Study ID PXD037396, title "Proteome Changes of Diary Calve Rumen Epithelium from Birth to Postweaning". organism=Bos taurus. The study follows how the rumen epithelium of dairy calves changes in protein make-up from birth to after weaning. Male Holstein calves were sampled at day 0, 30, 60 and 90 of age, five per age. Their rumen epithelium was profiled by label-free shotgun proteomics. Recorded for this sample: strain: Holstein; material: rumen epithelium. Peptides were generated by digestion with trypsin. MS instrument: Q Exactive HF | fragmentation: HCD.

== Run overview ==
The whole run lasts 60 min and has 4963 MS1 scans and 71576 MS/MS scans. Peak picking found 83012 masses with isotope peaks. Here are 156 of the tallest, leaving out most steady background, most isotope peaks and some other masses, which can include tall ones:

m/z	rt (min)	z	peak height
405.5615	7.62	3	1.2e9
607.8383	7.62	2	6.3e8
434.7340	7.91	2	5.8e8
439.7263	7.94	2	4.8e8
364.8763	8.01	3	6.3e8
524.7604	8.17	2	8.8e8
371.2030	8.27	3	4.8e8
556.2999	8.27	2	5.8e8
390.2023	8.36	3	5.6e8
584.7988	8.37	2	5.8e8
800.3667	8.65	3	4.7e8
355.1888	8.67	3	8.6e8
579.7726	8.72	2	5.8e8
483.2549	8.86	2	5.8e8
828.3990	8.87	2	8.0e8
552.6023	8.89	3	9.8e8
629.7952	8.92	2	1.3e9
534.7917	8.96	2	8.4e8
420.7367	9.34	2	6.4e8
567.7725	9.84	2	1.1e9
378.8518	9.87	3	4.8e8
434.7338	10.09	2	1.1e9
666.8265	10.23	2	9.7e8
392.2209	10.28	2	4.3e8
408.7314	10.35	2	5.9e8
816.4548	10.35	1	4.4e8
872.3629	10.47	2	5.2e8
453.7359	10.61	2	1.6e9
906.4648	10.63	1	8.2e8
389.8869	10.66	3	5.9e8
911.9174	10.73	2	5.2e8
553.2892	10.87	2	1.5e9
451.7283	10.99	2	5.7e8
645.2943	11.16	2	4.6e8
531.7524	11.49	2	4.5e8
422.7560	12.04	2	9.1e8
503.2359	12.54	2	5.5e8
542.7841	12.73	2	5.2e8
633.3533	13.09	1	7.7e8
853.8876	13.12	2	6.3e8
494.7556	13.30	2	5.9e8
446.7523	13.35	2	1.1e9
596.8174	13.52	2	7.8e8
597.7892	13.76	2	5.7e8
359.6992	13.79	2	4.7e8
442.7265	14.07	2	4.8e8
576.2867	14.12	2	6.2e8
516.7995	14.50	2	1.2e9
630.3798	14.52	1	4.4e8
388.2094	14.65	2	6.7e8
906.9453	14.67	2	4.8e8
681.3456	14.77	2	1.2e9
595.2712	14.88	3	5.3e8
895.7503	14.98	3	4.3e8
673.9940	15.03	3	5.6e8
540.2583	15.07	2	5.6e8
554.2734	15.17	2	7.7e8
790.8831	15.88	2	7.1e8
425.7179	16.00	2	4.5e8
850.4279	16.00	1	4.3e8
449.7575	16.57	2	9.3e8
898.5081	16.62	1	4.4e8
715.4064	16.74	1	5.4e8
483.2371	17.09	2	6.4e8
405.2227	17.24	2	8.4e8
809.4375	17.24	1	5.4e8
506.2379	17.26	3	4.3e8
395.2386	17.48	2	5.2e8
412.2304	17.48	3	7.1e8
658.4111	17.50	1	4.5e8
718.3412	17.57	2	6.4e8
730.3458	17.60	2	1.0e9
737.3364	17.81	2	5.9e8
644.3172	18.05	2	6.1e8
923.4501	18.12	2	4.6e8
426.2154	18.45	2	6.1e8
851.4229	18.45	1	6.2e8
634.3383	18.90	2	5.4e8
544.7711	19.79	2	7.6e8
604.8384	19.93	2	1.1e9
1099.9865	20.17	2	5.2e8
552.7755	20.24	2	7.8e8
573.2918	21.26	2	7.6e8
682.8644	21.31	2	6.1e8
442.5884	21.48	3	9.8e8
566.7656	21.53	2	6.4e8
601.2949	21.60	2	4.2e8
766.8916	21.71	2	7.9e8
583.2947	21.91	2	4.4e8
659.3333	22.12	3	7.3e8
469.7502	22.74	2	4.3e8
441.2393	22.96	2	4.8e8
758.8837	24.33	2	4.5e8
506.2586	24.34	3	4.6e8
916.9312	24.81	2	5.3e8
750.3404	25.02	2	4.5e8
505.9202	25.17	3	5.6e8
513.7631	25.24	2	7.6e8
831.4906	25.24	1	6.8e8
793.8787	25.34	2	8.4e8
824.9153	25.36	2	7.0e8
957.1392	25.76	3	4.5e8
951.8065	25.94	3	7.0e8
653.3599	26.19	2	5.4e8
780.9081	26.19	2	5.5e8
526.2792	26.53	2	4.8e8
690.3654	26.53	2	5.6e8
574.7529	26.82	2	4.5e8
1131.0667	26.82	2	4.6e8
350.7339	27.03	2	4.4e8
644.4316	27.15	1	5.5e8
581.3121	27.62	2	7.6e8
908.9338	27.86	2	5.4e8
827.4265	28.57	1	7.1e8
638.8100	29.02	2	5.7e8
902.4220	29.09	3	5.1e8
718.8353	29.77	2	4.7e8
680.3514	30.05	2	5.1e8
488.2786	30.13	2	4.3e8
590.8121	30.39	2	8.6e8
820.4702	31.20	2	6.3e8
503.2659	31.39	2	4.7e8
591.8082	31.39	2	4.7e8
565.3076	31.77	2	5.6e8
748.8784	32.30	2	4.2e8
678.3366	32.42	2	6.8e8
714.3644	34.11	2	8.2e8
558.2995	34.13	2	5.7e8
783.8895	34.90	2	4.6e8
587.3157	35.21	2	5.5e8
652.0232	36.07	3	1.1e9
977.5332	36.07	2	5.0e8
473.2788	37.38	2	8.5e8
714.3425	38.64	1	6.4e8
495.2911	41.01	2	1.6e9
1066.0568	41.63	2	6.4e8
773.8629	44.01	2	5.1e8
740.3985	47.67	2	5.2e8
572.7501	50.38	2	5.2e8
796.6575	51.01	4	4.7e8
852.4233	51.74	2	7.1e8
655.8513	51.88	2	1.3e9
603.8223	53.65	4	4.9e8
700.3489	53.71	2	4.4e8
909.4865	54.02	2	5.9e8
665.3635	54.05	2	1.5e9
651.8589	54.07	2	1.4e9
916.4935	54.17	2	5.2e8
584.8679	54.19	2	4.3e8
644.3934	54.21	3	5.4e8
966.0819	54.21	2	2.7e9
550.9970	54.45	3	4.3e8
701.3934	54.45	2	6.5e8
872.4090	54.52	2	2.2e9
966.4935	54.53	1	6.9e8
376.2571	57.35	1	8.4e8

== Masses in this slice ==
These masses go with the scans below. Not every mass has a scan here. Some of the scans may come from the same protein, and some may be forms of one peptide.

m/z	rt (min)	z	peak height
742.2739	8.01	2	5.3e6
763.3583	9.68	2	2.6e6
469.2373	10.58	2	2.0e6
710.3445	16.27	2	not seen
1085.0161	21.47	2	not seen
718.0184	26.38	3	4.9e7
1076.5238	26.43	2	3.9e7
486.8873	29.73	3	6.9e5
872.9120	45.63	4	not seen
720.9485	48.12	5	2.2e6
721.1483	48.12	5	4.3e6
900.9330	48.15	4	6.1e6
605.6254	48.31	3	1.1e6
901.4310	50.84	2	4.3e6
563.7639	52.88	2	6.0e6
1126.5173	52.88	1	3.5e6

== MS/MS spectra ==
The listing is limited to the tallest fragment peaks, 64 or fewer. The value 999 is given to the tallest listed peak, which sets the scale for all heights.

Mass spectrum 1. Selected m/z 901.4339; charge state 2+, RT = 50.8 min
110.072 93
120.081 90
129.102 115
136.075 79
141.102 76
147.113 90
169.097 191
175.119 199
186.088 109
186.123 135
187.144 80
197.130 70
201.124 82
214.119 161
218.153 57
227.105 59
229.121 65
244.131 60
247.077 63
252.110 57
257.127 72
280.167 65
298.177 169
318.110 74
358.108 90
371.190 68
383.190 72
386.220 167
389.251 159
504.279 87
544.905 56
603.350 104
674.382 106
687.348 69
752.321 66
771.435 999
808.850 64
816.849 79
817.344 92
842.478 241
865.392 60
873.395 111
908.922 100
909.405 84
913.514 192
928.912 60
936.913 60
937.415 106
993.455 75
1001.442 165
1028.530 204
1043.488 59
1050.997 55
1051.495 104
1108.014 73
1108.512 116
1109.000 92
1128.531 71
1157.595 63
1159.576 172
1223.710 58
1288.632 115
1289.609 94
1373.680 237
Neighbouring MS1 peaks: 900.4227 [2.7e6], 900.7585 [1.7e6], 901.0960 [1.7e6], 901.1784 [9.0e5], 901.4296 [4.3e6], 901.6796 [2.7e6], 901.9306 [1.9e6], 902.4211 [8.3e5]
Likeliest peptide: GQVNVEM[Oxidation]DAAPAVDLTR
Match confidence: 0.99
Source protein: KRT15 protein (KRT15, Q17QL7)
Peak labels: 175.119 y1; 186.088 b2; 383.190 internal PAVD; 389.251 y3; 504.279 y4; 603.350 y5; 674.382 y6; 771.435 y7; 842.478 y8; 913.514 y9; 1028.530 y10

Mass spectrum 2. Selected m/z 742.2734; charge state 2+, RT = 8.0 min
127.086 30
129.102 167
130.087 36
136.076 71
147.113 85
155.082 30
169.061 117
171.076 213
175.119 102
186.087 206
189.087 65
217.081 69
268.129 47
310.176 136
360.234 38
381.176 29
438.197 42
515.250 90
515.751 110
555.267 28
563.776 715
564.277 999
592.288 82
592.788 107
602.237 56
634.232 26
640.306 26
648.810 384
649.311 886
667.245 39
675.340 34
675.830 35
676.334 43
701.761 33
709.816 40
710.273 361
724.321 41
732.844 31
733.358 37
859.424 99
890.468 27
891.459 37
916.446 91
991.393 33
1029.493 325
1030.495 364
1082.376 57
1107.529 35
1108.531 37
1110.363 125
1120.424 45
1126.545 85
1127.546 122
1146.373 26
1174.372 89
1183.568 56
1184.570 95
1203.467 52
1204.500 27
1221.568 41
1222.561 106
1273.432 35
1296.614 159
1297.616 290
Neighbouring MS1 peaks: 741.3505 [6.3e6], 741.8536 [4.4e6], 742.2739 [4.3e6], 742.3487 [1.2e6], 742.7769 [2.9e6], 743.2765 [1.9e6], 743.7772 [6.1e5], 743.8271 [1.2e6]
Likeliest peptide: SEM[Oxidation]EC[Carbamidomethyl]QNQEYK with a sodium ion in place of a proton (+21.982 Da); the site is not settled
Match confidence: 0.40
Next best: another sequence or form 0.60
Source protein: KRT15 protein (KRT15, Q17QL7), if the peptide is right
Peak labels: 129.102 y1-H2O; 130.087 y1-NH3; 136.076 imm(Y); 147.113 y1; 189.087 a2; 217.081 b2; 310.176 y2; 602.237 y9-CH4SO++; 634.232 y9++; 710.273 p-CH4SO++; 991.393 y7; 1120.424 y8; 1146.373 a9; 1174.372 b9; 1203.467 y9-CH4SO; 1273.432 b10-CH4SO

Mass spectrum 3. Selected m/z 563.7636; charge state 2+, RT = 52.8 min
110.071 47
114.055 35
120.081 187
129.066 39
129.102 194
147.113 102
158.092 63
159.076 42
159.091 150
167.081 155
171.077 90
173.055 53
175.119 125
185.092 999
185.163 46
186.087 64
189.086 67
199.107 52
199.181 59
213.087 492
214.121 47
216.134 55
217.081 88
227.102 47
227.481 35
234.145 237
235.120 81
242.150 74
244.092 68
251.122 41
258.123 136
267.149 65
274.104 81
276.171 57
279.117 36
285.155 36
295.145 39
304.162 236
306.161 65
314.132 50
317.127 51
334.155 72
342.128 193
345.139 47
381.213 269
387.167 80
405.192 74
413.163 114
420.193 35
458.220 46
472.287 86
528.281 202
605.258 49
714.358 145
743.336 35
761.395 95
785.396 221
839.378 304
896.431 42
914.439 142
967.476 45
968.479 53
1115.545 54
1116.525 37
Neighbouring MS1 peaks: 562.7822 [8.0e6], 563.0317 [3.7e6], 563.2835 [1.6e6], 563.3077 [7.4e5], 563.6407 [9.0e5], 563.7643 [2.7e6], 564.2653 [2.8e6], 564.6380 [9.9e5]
Likeliest peptide: [Delta:H(2)C(2)]-DAEAWFFSK
Match confidence: 0.85
Next best: another sequence or form 0.15
Source protein: KRT15 protein (KRT15, Q17QL7)
Peak labels: 114.055 a1; 120.081 imm(F); 129.102 y1-H2O; 147.113 y1; 159.091 imm(W); 185.092 a2; 213.087 b2; 216.134 y2-H2O; 234.145 y2; 258.123 internal AW; 267.149 internal FF-CO; 295.145 internal FF; 306.161 internal WF-CO; 314.132 a3; 334.155 internal WF; 342.128 b3; 381.213 y3; 387.167 internal EAW; 405.192 internal AWF; 413.163 b4; 528.281 y4; 714.358 y5; 785.396 y6; 896.431 y7-H2O; 914.439 y7

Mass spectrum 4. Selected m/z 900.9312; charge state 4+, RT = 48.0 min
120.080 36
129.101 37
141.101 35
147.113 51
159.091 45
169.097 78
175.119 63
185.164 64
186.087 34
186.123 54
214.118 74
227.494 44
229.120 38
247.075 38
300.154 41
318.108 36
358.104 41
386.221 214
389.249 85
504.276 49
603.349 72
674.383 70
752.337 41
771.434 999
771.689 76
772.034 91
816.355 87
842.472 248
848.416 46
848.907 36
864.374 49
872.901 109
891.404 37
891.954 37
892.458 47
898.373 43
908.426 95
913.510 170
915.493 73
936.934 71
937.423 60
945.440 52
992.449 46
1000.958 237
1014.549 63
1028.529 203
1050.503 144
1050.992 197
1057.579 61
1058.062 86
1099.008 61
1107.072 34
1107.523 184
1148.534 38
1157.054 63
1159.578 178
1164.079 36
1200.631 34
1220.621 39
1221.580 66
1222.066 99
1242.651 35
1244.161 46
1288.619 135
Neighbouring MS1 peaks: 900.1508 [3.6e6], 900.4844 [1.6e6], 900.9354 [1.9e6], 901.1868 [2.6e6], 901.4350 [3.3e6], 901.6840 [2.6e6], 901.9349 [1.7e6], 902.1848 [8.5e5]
Against scan 1, the neutral mass is about 1798.84 Da heavier. The peaks in common include that scan's y3, y4, y5, y6, y7, y8, y9 and y10.
Likeliest peptide: KNHEEEMKEFSNQLAGQVNVEMDAAPAVDLTR
Match confidence: 0.99
Source protein: KRT15 protein (KRT15, Q17QL7)
Peak labels: 120.080 imm(F); 141.101 internal AP-CO; 169.097 internal AP; 175.119 y1; 186.087 internal GQ; 186.123 y3-H2O++; 214.118 internal VN; 229.120 internal VE; 247.075 internal MD; 386.221 y7++; 389.249 y3; 504.276 y4; 603.349 y5; 674.383 y6; 752.337 b12++; 771.434 y7; 771.689 b20+++; 816.355 b13++; 842.472 y8; 864.374 b14-NH3++; 872.901 b14++; 898.373 b7; 908.426 b15++; 913.510 y9; 936.934 b16++; 992.449 b17-NH3++; 1000.958 b17++; 1028.529 y10; 1050.503 b18++; 1099.008 b19-NH3++; 1107.523 b19++; 1148.534 b20-NH3++; 1157.054 b20++; 1159.578 y11; 1221.580 b21++; 1288.619 y12

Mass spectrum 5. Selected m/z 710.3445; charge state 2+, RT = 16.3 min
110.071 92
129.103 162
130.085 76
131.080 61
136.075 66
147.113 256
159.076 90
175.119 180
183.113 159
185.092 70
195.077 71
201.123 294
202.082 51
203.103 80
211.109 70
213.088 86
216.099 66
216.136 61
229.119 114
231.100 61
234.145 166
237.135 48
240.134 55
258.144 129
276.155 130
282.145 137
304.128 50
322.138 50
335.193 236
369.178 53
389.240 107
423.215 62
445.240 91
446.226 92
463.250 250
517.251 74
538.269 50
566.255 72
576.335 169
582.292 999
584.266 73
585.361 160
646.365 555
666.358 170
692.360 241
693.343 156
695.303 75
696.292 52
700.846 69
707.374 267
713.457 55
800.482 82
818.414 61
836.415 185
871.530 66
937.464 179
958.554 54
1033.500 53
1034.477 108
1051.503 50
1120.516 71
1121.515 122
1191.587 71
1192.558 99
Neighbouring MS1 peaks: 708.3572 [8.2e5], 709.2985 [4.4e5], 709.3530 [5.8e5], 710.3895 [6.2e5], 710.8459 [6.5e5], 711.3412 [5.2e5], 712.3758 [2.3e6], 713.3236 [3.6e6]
Likeliest peptide: EVAS[Dehydrated]NTEMIQTSK
Match confidence: 0.80
Next best: E[Dehydrated]VASNTEMIQTSK 0.05; another sequence or form 0.15
Source protein: KRT15 protein (KRT15, Q17QL7)
Peak labels for the first candidate: 129.103 y1-H2O; 130.085 y1-NH3; 147.113 y1; 201.123 a2; 203.103 internal TE-CO; 211.109 b2-H2O; 213.088 internal TE-H2O; 216.099 internal NT; 216.136 y2-H2O; 229.119 b2; 231.100 internal TE; 234.145 y2; 240.134 internal VAS[Dehydrated]; 282.145 b3-H2O; 335.193 y3; 369.178 b4; 445.240 y4-H2O; 446.226 y4-NH3; 463.250 y4; 517.251 y9-H2O++; 566.255 b6-H2O; 576.335 y5; 584.266 b6; 695.303 b7-H2O; 696.292 b7-NH3; 707.374 y6; 818.414 y7-H2O; 836.415 y7; 937.464 y8; 1033.500 y9-H2O; 1034.477 y9-NH3; 1051.503 y9; 1120.516 y10

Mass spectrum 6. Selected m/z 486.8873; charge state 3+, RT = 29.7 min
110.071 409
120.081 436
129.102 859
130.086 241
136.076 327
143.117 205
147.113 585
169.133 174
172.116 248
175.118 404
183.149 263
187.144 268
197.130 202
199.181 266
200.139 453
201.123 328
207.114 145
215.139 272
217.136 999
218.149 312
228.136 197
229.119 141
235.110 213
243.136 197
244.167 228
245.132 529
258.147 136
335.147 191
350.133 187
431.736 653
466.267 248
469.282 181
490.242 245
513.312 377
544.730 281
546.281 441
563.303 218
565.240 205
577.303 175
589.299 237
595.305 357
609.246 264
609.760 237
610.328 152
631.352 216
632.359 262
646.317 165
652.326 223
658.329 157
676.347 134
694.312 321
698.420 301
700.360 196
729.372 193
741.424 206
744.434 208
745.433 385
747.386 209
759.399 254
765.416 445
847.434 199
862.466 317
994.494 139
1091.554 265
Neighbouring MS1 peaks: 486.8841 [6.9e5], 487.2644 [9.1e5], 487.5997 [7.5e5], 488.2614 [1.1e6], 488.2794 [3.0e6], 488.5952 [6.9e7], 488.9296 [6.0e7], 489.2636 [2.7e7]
Likeliest peptide: AGLESTLAETEC[Carbamidomethyl]R plus a sodium ion in place of a proton (+21.982 Da), site not determined
Match confidence: 0.40
Next best: another sequence or form 0.60
Source protein: KRT15 protein (KRT15, Q17QL7), if the peptide is right
Peak labels: 175.118 y1; 335.147 y2; 544.730 y9++; 565.240 y4; 609.246 y10++; 694.312 y12++

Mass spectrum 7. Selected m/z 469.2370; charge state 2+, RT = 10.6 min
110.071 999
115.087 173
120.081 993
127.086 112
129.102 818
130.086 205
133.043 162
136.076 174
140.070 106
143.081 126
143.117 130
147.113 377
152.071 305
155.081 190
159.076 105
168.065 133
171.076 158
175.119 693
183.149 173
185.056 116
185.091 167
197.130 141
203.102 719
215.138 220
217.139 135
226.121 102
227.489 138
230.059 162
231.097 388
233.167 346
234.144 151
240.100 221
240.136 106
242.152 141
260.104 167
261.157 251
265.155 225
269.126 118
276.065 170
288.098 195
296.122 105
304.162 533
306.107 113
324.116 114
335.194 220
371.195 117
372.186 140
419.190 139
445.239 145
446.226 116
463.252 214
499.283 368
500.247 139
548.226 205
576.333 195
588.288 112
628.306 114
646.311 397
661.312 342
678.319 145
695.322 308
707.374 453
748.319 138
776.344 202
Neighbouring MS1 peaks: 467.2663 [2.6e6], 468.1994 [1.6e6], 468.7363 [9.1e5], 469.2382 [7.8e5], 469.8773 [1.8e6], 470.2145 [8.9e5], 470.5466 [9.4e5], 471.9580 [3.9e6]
Likeliest peptide: TEMIQTSK
Match confidence: 0.99
Source protein: KRT15 protein (KRT15, Q17QL7)
Peak labels: 129.102 y1-H2O; 130.086 y1-NH3; 147.113 y1; 203.102 a2; 231.097 b2; 234.144 y2; 335.194 y3; 445.239 y4-H2O; 446.226 y4-NH3; 463.252 y4; 576.333 y5; 707.374 y6

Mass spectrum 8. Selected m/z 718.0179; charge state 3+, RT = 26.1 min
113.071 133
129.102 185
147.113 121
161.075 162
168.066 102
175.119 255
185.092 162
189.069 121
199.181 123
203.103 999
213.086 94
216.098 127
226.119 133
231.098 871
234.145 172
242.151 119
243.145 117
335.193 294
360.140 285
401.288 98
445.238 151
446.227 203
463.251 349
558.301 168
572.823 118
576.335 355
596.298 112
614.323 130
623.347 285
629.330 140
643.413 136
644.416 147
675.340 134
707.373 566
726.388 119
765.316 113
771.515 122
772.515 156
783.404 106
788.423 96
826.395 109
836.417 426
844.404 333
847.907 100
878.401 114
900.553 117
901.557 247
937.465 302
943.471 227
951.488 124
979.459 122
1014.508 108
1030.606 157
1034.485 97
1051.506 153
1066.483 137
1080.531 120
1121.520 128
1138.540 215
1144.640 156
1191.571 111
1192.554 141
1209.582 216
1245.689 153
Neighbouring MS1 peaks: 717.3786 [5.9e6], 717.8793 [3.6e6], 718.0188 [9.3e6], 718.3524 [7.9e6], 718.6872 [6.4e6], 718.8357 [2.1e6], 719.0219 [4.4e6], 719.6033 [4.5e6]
Against scan 7, this peptide measures about 1214.57 Da heavier. The peaks in common include scan 7's b2, y1, y2, y3, y4, y5 and y6.
Likeliest peptide: TEELNKEVASNTEMIQTSK
Match confidence: 0.99
Source protein: KRT15 protein (KRT15, Q17QL7)
Peak labels: 129.102 y1-H2O; 147.113 y1; 203.103 a2; 213.086 b2-H2O; 216.098 internal NT; 231.098 b2; 234.145 y2; 243.145 internal NK; 335.193 y3; 360.140 b3; 445.238 y4-H2O; 446.227 y4-NH3; 463.251 y4; 576.335 y5; 707.373 y6; 826.395 b7-H2O; 836.417 y7; 844.404 b7; 937.465 y8; 943.471 b8; 1014.508 b9; 1034.485 y9-NH3; 1051.506 y9; 1121.520 y10-NH3; 1138.540 y10; 1191.571 y11-H2O; 1192.554 y11-NH3; 1209.582 y11
Another precursor seems to contribute: AGLESTLAETEC[Carbamidomethyl]R (2+), giving 175.119 y1; 242.151 b3; 765.316 y6; 878.401 y7; 1066.483 y9

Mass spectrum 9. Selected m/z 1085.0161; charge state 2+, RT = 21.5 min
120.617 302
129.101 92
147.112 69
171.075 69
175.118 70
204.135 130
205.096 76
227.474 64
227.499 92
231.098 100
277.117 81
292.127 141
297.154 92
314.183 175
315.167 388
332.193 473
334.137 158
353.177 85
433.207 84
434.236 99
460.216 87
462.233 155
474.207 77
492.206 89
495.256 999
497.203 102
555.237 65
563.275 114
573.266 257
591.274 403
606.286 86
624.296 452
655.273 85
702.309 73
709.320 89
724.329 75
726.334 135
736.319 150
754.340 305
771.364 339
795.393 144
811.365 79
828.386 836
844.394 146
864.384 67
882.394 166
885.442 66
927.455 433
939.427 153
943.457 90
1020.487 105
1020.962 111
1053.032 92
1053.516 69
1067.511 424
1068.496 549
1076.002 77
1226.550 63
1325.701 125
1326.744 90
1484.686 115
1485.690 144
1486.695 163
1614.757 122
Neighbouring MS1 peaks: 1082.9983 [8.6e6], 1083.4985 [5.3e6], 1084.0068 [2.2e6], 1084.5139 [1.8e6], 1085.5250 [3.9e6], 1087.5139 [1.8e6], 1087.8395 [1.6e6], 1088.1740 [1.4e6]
Likeliest peptide: none found

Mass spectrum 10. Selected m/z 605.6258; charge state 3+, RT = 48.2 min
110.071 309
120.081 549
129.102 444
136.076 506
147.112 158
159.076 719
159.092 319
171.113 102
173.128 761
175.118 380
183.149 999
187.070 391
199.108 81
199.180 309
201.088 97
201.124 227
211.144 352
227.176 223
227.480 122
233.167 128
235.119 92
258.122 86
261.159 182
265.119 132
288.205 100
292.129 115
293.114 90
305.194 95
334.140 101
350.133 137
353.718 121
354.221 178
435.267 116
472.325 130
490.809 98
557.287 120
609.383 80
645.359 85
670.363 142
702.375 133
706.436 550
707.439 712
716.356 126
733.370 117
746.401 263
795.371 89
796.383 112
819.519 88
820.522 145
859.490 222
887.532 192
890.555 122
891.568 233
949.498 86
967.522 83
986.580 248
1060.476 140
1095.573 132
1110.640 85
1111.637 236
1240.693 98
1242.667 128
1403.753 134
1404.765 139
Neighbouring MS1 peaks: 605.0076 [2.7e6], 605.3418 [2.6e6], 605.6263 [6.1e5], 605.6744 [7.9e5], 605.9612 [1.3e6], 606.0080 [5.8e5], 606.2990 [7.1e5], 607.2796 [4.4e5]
Likeliest peptide: DAEAWFFSKTEELNK
Match confidence: 0.90
Source protein: KRT15 protein (KRT15, Q17QL7)
Peak labels: 120.081 imm(F); 129.102 y1-H2O; 147.112 y1; 159.076 a2; 159.092 imm(W); 187.070 b2; 733.370 y6; 1095.573 y9

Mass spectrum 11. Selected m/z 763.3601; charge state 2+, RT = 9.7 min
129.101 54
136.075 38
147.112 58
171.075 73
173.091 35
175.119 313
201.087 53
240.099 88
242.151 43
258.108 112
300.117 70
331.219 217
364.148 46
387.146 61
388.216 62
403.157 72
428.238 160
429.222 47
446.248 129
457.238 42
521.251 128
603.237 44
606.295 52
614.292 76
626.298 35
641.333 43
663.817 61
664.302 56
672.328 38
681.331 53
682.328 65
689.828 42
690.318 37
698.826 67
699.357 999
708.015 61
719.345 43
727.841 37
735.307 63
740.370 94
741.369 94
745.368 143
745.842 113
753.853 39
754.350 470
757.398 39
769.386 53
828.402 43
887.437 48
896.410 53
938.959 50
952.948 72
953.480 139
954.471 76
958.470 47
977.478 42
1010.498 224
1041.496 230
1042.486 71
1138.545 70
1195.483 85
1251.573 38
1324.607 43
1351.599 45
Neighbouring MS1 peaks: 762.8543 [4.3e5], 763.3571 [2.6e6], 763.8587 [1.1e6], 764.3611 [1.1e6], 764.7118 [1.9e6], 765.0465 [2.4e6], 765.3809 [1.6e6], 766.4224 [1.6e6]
Likeliest peptide: EQYEAMAEKN[Deamidated]RR
Match confidence: 0.65
Next best: another sequence or form 0.35
Source protein: KRT15 protein (KRT15, Q17QL7), if the peptide is right
Peak labels: 136.075 imm(Y); 175.119 y1; 240.099 b2-H2O; 258.108 b2; 331.219 y2; 364.148 internal YEA; 403.157 b3-H2O; 428.238 y3-H2O; 429.222 y3-NH3; 446.248 y3; 603.237 b5-H2O; 626.298 y10-NH3++; 689.828 y11-H2O++; 690.318 y11-NH3++; 698.826 y11++; 754.350 p-H2O++; 757.398 y6-NH3; 887.437 y7-H2O; 958.470 y8-H2O; 1195.483 b10; 1251.573 y10-NH3; 1351.599 b11

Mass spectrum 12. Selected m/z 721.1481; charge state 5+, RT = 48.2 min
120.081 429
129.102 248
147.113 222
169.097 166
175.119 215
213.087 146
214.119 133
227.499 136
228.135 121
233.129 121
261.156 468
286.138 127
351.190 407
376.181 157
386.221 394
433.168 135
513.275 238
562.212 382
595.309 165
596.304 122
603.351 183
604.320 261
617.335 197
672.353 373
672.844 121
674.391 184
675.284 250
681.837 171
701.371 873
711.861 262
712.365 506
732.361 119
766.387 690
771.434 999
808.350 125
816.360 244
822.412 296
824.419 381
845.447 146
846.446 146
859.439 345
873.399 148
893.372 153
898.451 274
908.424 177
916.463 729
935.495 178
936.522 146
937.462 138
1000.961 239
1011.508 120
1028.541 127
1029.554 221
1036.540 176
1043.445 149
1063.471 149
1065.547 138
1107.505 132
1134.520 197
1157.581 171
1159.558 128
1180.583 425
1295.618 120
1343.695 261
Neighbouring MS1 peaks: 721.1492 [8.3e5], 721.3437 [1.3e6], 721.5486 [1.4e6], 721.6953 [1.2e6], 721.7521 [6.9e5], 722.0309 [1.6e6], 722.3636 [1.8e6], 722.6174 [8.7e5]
Likeliest peptide: KNHEEEMKEFSNQLAGQVNVEMDAAPAVDLTR at M+1
Match confidence: 0.85
Next best: another sequence or form 0.15
Source protein: KRT15 protein (KRT15, Q17QL7)
Peak labels: 120.081 imm(F); 175.119 y1; 286.138 internal AVD; 386.221 y7++; 603.351 y5; 674.391 y6; 771.434 y7; 816.360 b13++; 908.424 b15++; 1000.961 b17++; 1011.508 y10-NH3; 1028.541 y10; 1107.505 b19++; 1159.558 y11

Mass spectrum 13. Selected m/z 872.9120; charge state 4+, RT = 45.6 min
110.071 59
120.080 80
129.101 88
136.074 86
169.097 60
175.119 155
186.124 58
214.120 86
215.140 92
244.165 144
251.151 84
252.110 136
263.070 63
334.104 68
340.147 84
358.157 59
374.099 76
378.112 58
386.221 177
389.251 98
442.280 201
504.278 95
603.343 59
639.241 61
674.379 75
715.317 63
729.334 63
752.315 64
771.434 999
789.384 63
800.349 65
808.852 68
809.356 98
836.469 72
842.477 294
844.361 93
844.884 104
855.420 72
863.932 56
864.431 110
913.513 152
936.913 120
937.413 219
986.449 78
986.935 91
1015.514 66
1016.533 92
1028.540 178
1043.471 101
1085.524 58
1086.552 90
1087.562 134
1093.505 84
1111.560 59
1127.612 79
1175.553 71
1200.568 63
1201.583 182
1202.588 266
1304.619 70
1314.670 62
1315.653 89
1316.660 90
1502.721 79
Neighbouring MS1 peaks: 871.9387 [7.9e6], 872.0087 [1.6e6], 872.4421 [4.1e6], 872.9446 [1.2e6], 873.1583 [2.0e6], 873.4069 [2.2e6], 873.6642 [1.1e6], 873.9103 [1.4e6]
Compared with scan 1, the neutral mass is about 1686.77 Da heavier. Shared peaks include scan 1's y3, y4, y5, y6, y7, y8, y9 and y10.
Likeliest peptide: NHEEEMKEFSNQLAGQVNVEM[Oxidation]DAAPAVDLTR
Match confidence: 0.99
Source protein: KRT15 protein (KRT15, Q17QL7)
Peak labels: 110.071 imm(H); 120.080 imm(F); 169.097 internal AP; 175.119 y1; 186.124 y3-H2O++; 214.120 internal VN; 215.140 internal LT; 252.110 b2; 263.070 internal M[Oxidation]D; 334.104 internal M[Oxidation]DA; 386.221 y7++; 389.251 y3; 504.278 y4; 603.343 y5; 639.241 b5; 674.379 y6; 752.315 b12++; 771.434 y7; 800.349 b13-NH3++; 808.852 b13++; 809.356 b13++ iso1; 842.477 y8; 844.361 b14++; 863.932 y16-H2O++; 864.431 y16-NH3++; 913.513 y9; 936.913 b16++; 937.413 b16++ iso1; 986.449 b17++; 1028.540 y10; 1043.471 b18++; 1175.553 y11; 1304.619 y12

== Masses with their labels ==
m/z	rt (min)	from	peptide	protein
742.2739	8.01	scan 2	SEM[Oxidation]EC[Carbamidomethyl]QNQEYK with a sodium ion in place of a proton (+21.982 Da); the site is not settled (only a guess)	KRT15, if the peptide is right
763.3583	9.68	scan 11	EQYEAMAEKN[Deamidated]RR (uncertain)	KRT15, if the peptide is right
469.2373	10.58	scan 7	TEMIQTSK	KRT15
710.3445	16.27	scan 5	EVAS[Dehydrated]NTEMIQTSK (site uncertain)	KRT15
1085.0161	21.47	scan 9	unassigned	-
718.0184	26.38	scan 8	TEELNKEVASNTEMIQTSK	KRT15
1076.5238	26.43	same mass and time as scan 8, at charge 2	TEELNKEVASNTEMIQTSK	KRT15
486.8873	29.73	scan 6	AGLESTLAETEC[Carbamidomethyl]R with a sodium ion in place of a proton (+21.982 Da); the site is not settled (only a guess)	KRT15, if the peptide is right
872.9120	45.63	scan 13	NHEEEMKEFSNQLAGQVNVEM[Oxidation]DAAPAVDLTR	KRT15
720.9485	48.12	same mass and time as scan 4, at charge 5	KNHEEEMKEFSNQLAGQVNVEMDAAPAVDLTR	KRT15
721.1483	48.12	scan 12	KNHEEEMKEFSNQLAGQVNVEMDAAPAVDLTR at M+1	KRT15
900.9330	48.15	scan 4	KNHEEEMKEFSNQLAGQVNVEMDAAPAVDLTR	KRT15
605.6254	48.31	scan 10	DAEAWFFSKTEELNK	KRT15
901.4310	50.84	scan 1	GQVNVEM[Oxidation]DAAPAVDLTR	KRT15
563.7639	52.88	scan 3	[Delta:H(2)C(2)]-DAEAWFFSK	KRT15
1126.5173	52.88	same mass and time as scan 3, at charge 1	[Delta:H(2)C(2)]-DAEAWFFSK	KRT15

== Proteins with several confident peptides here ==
- Scans 1, 3, 4, 5, 7, 8, 10, 12 and 13: 8 peptides of KRT15 protein (KRT15, Q17QL7). These scans cover residues 240-271 and 290-317 of its 453 residues. Scans 2, 6 and 11 may belong here too.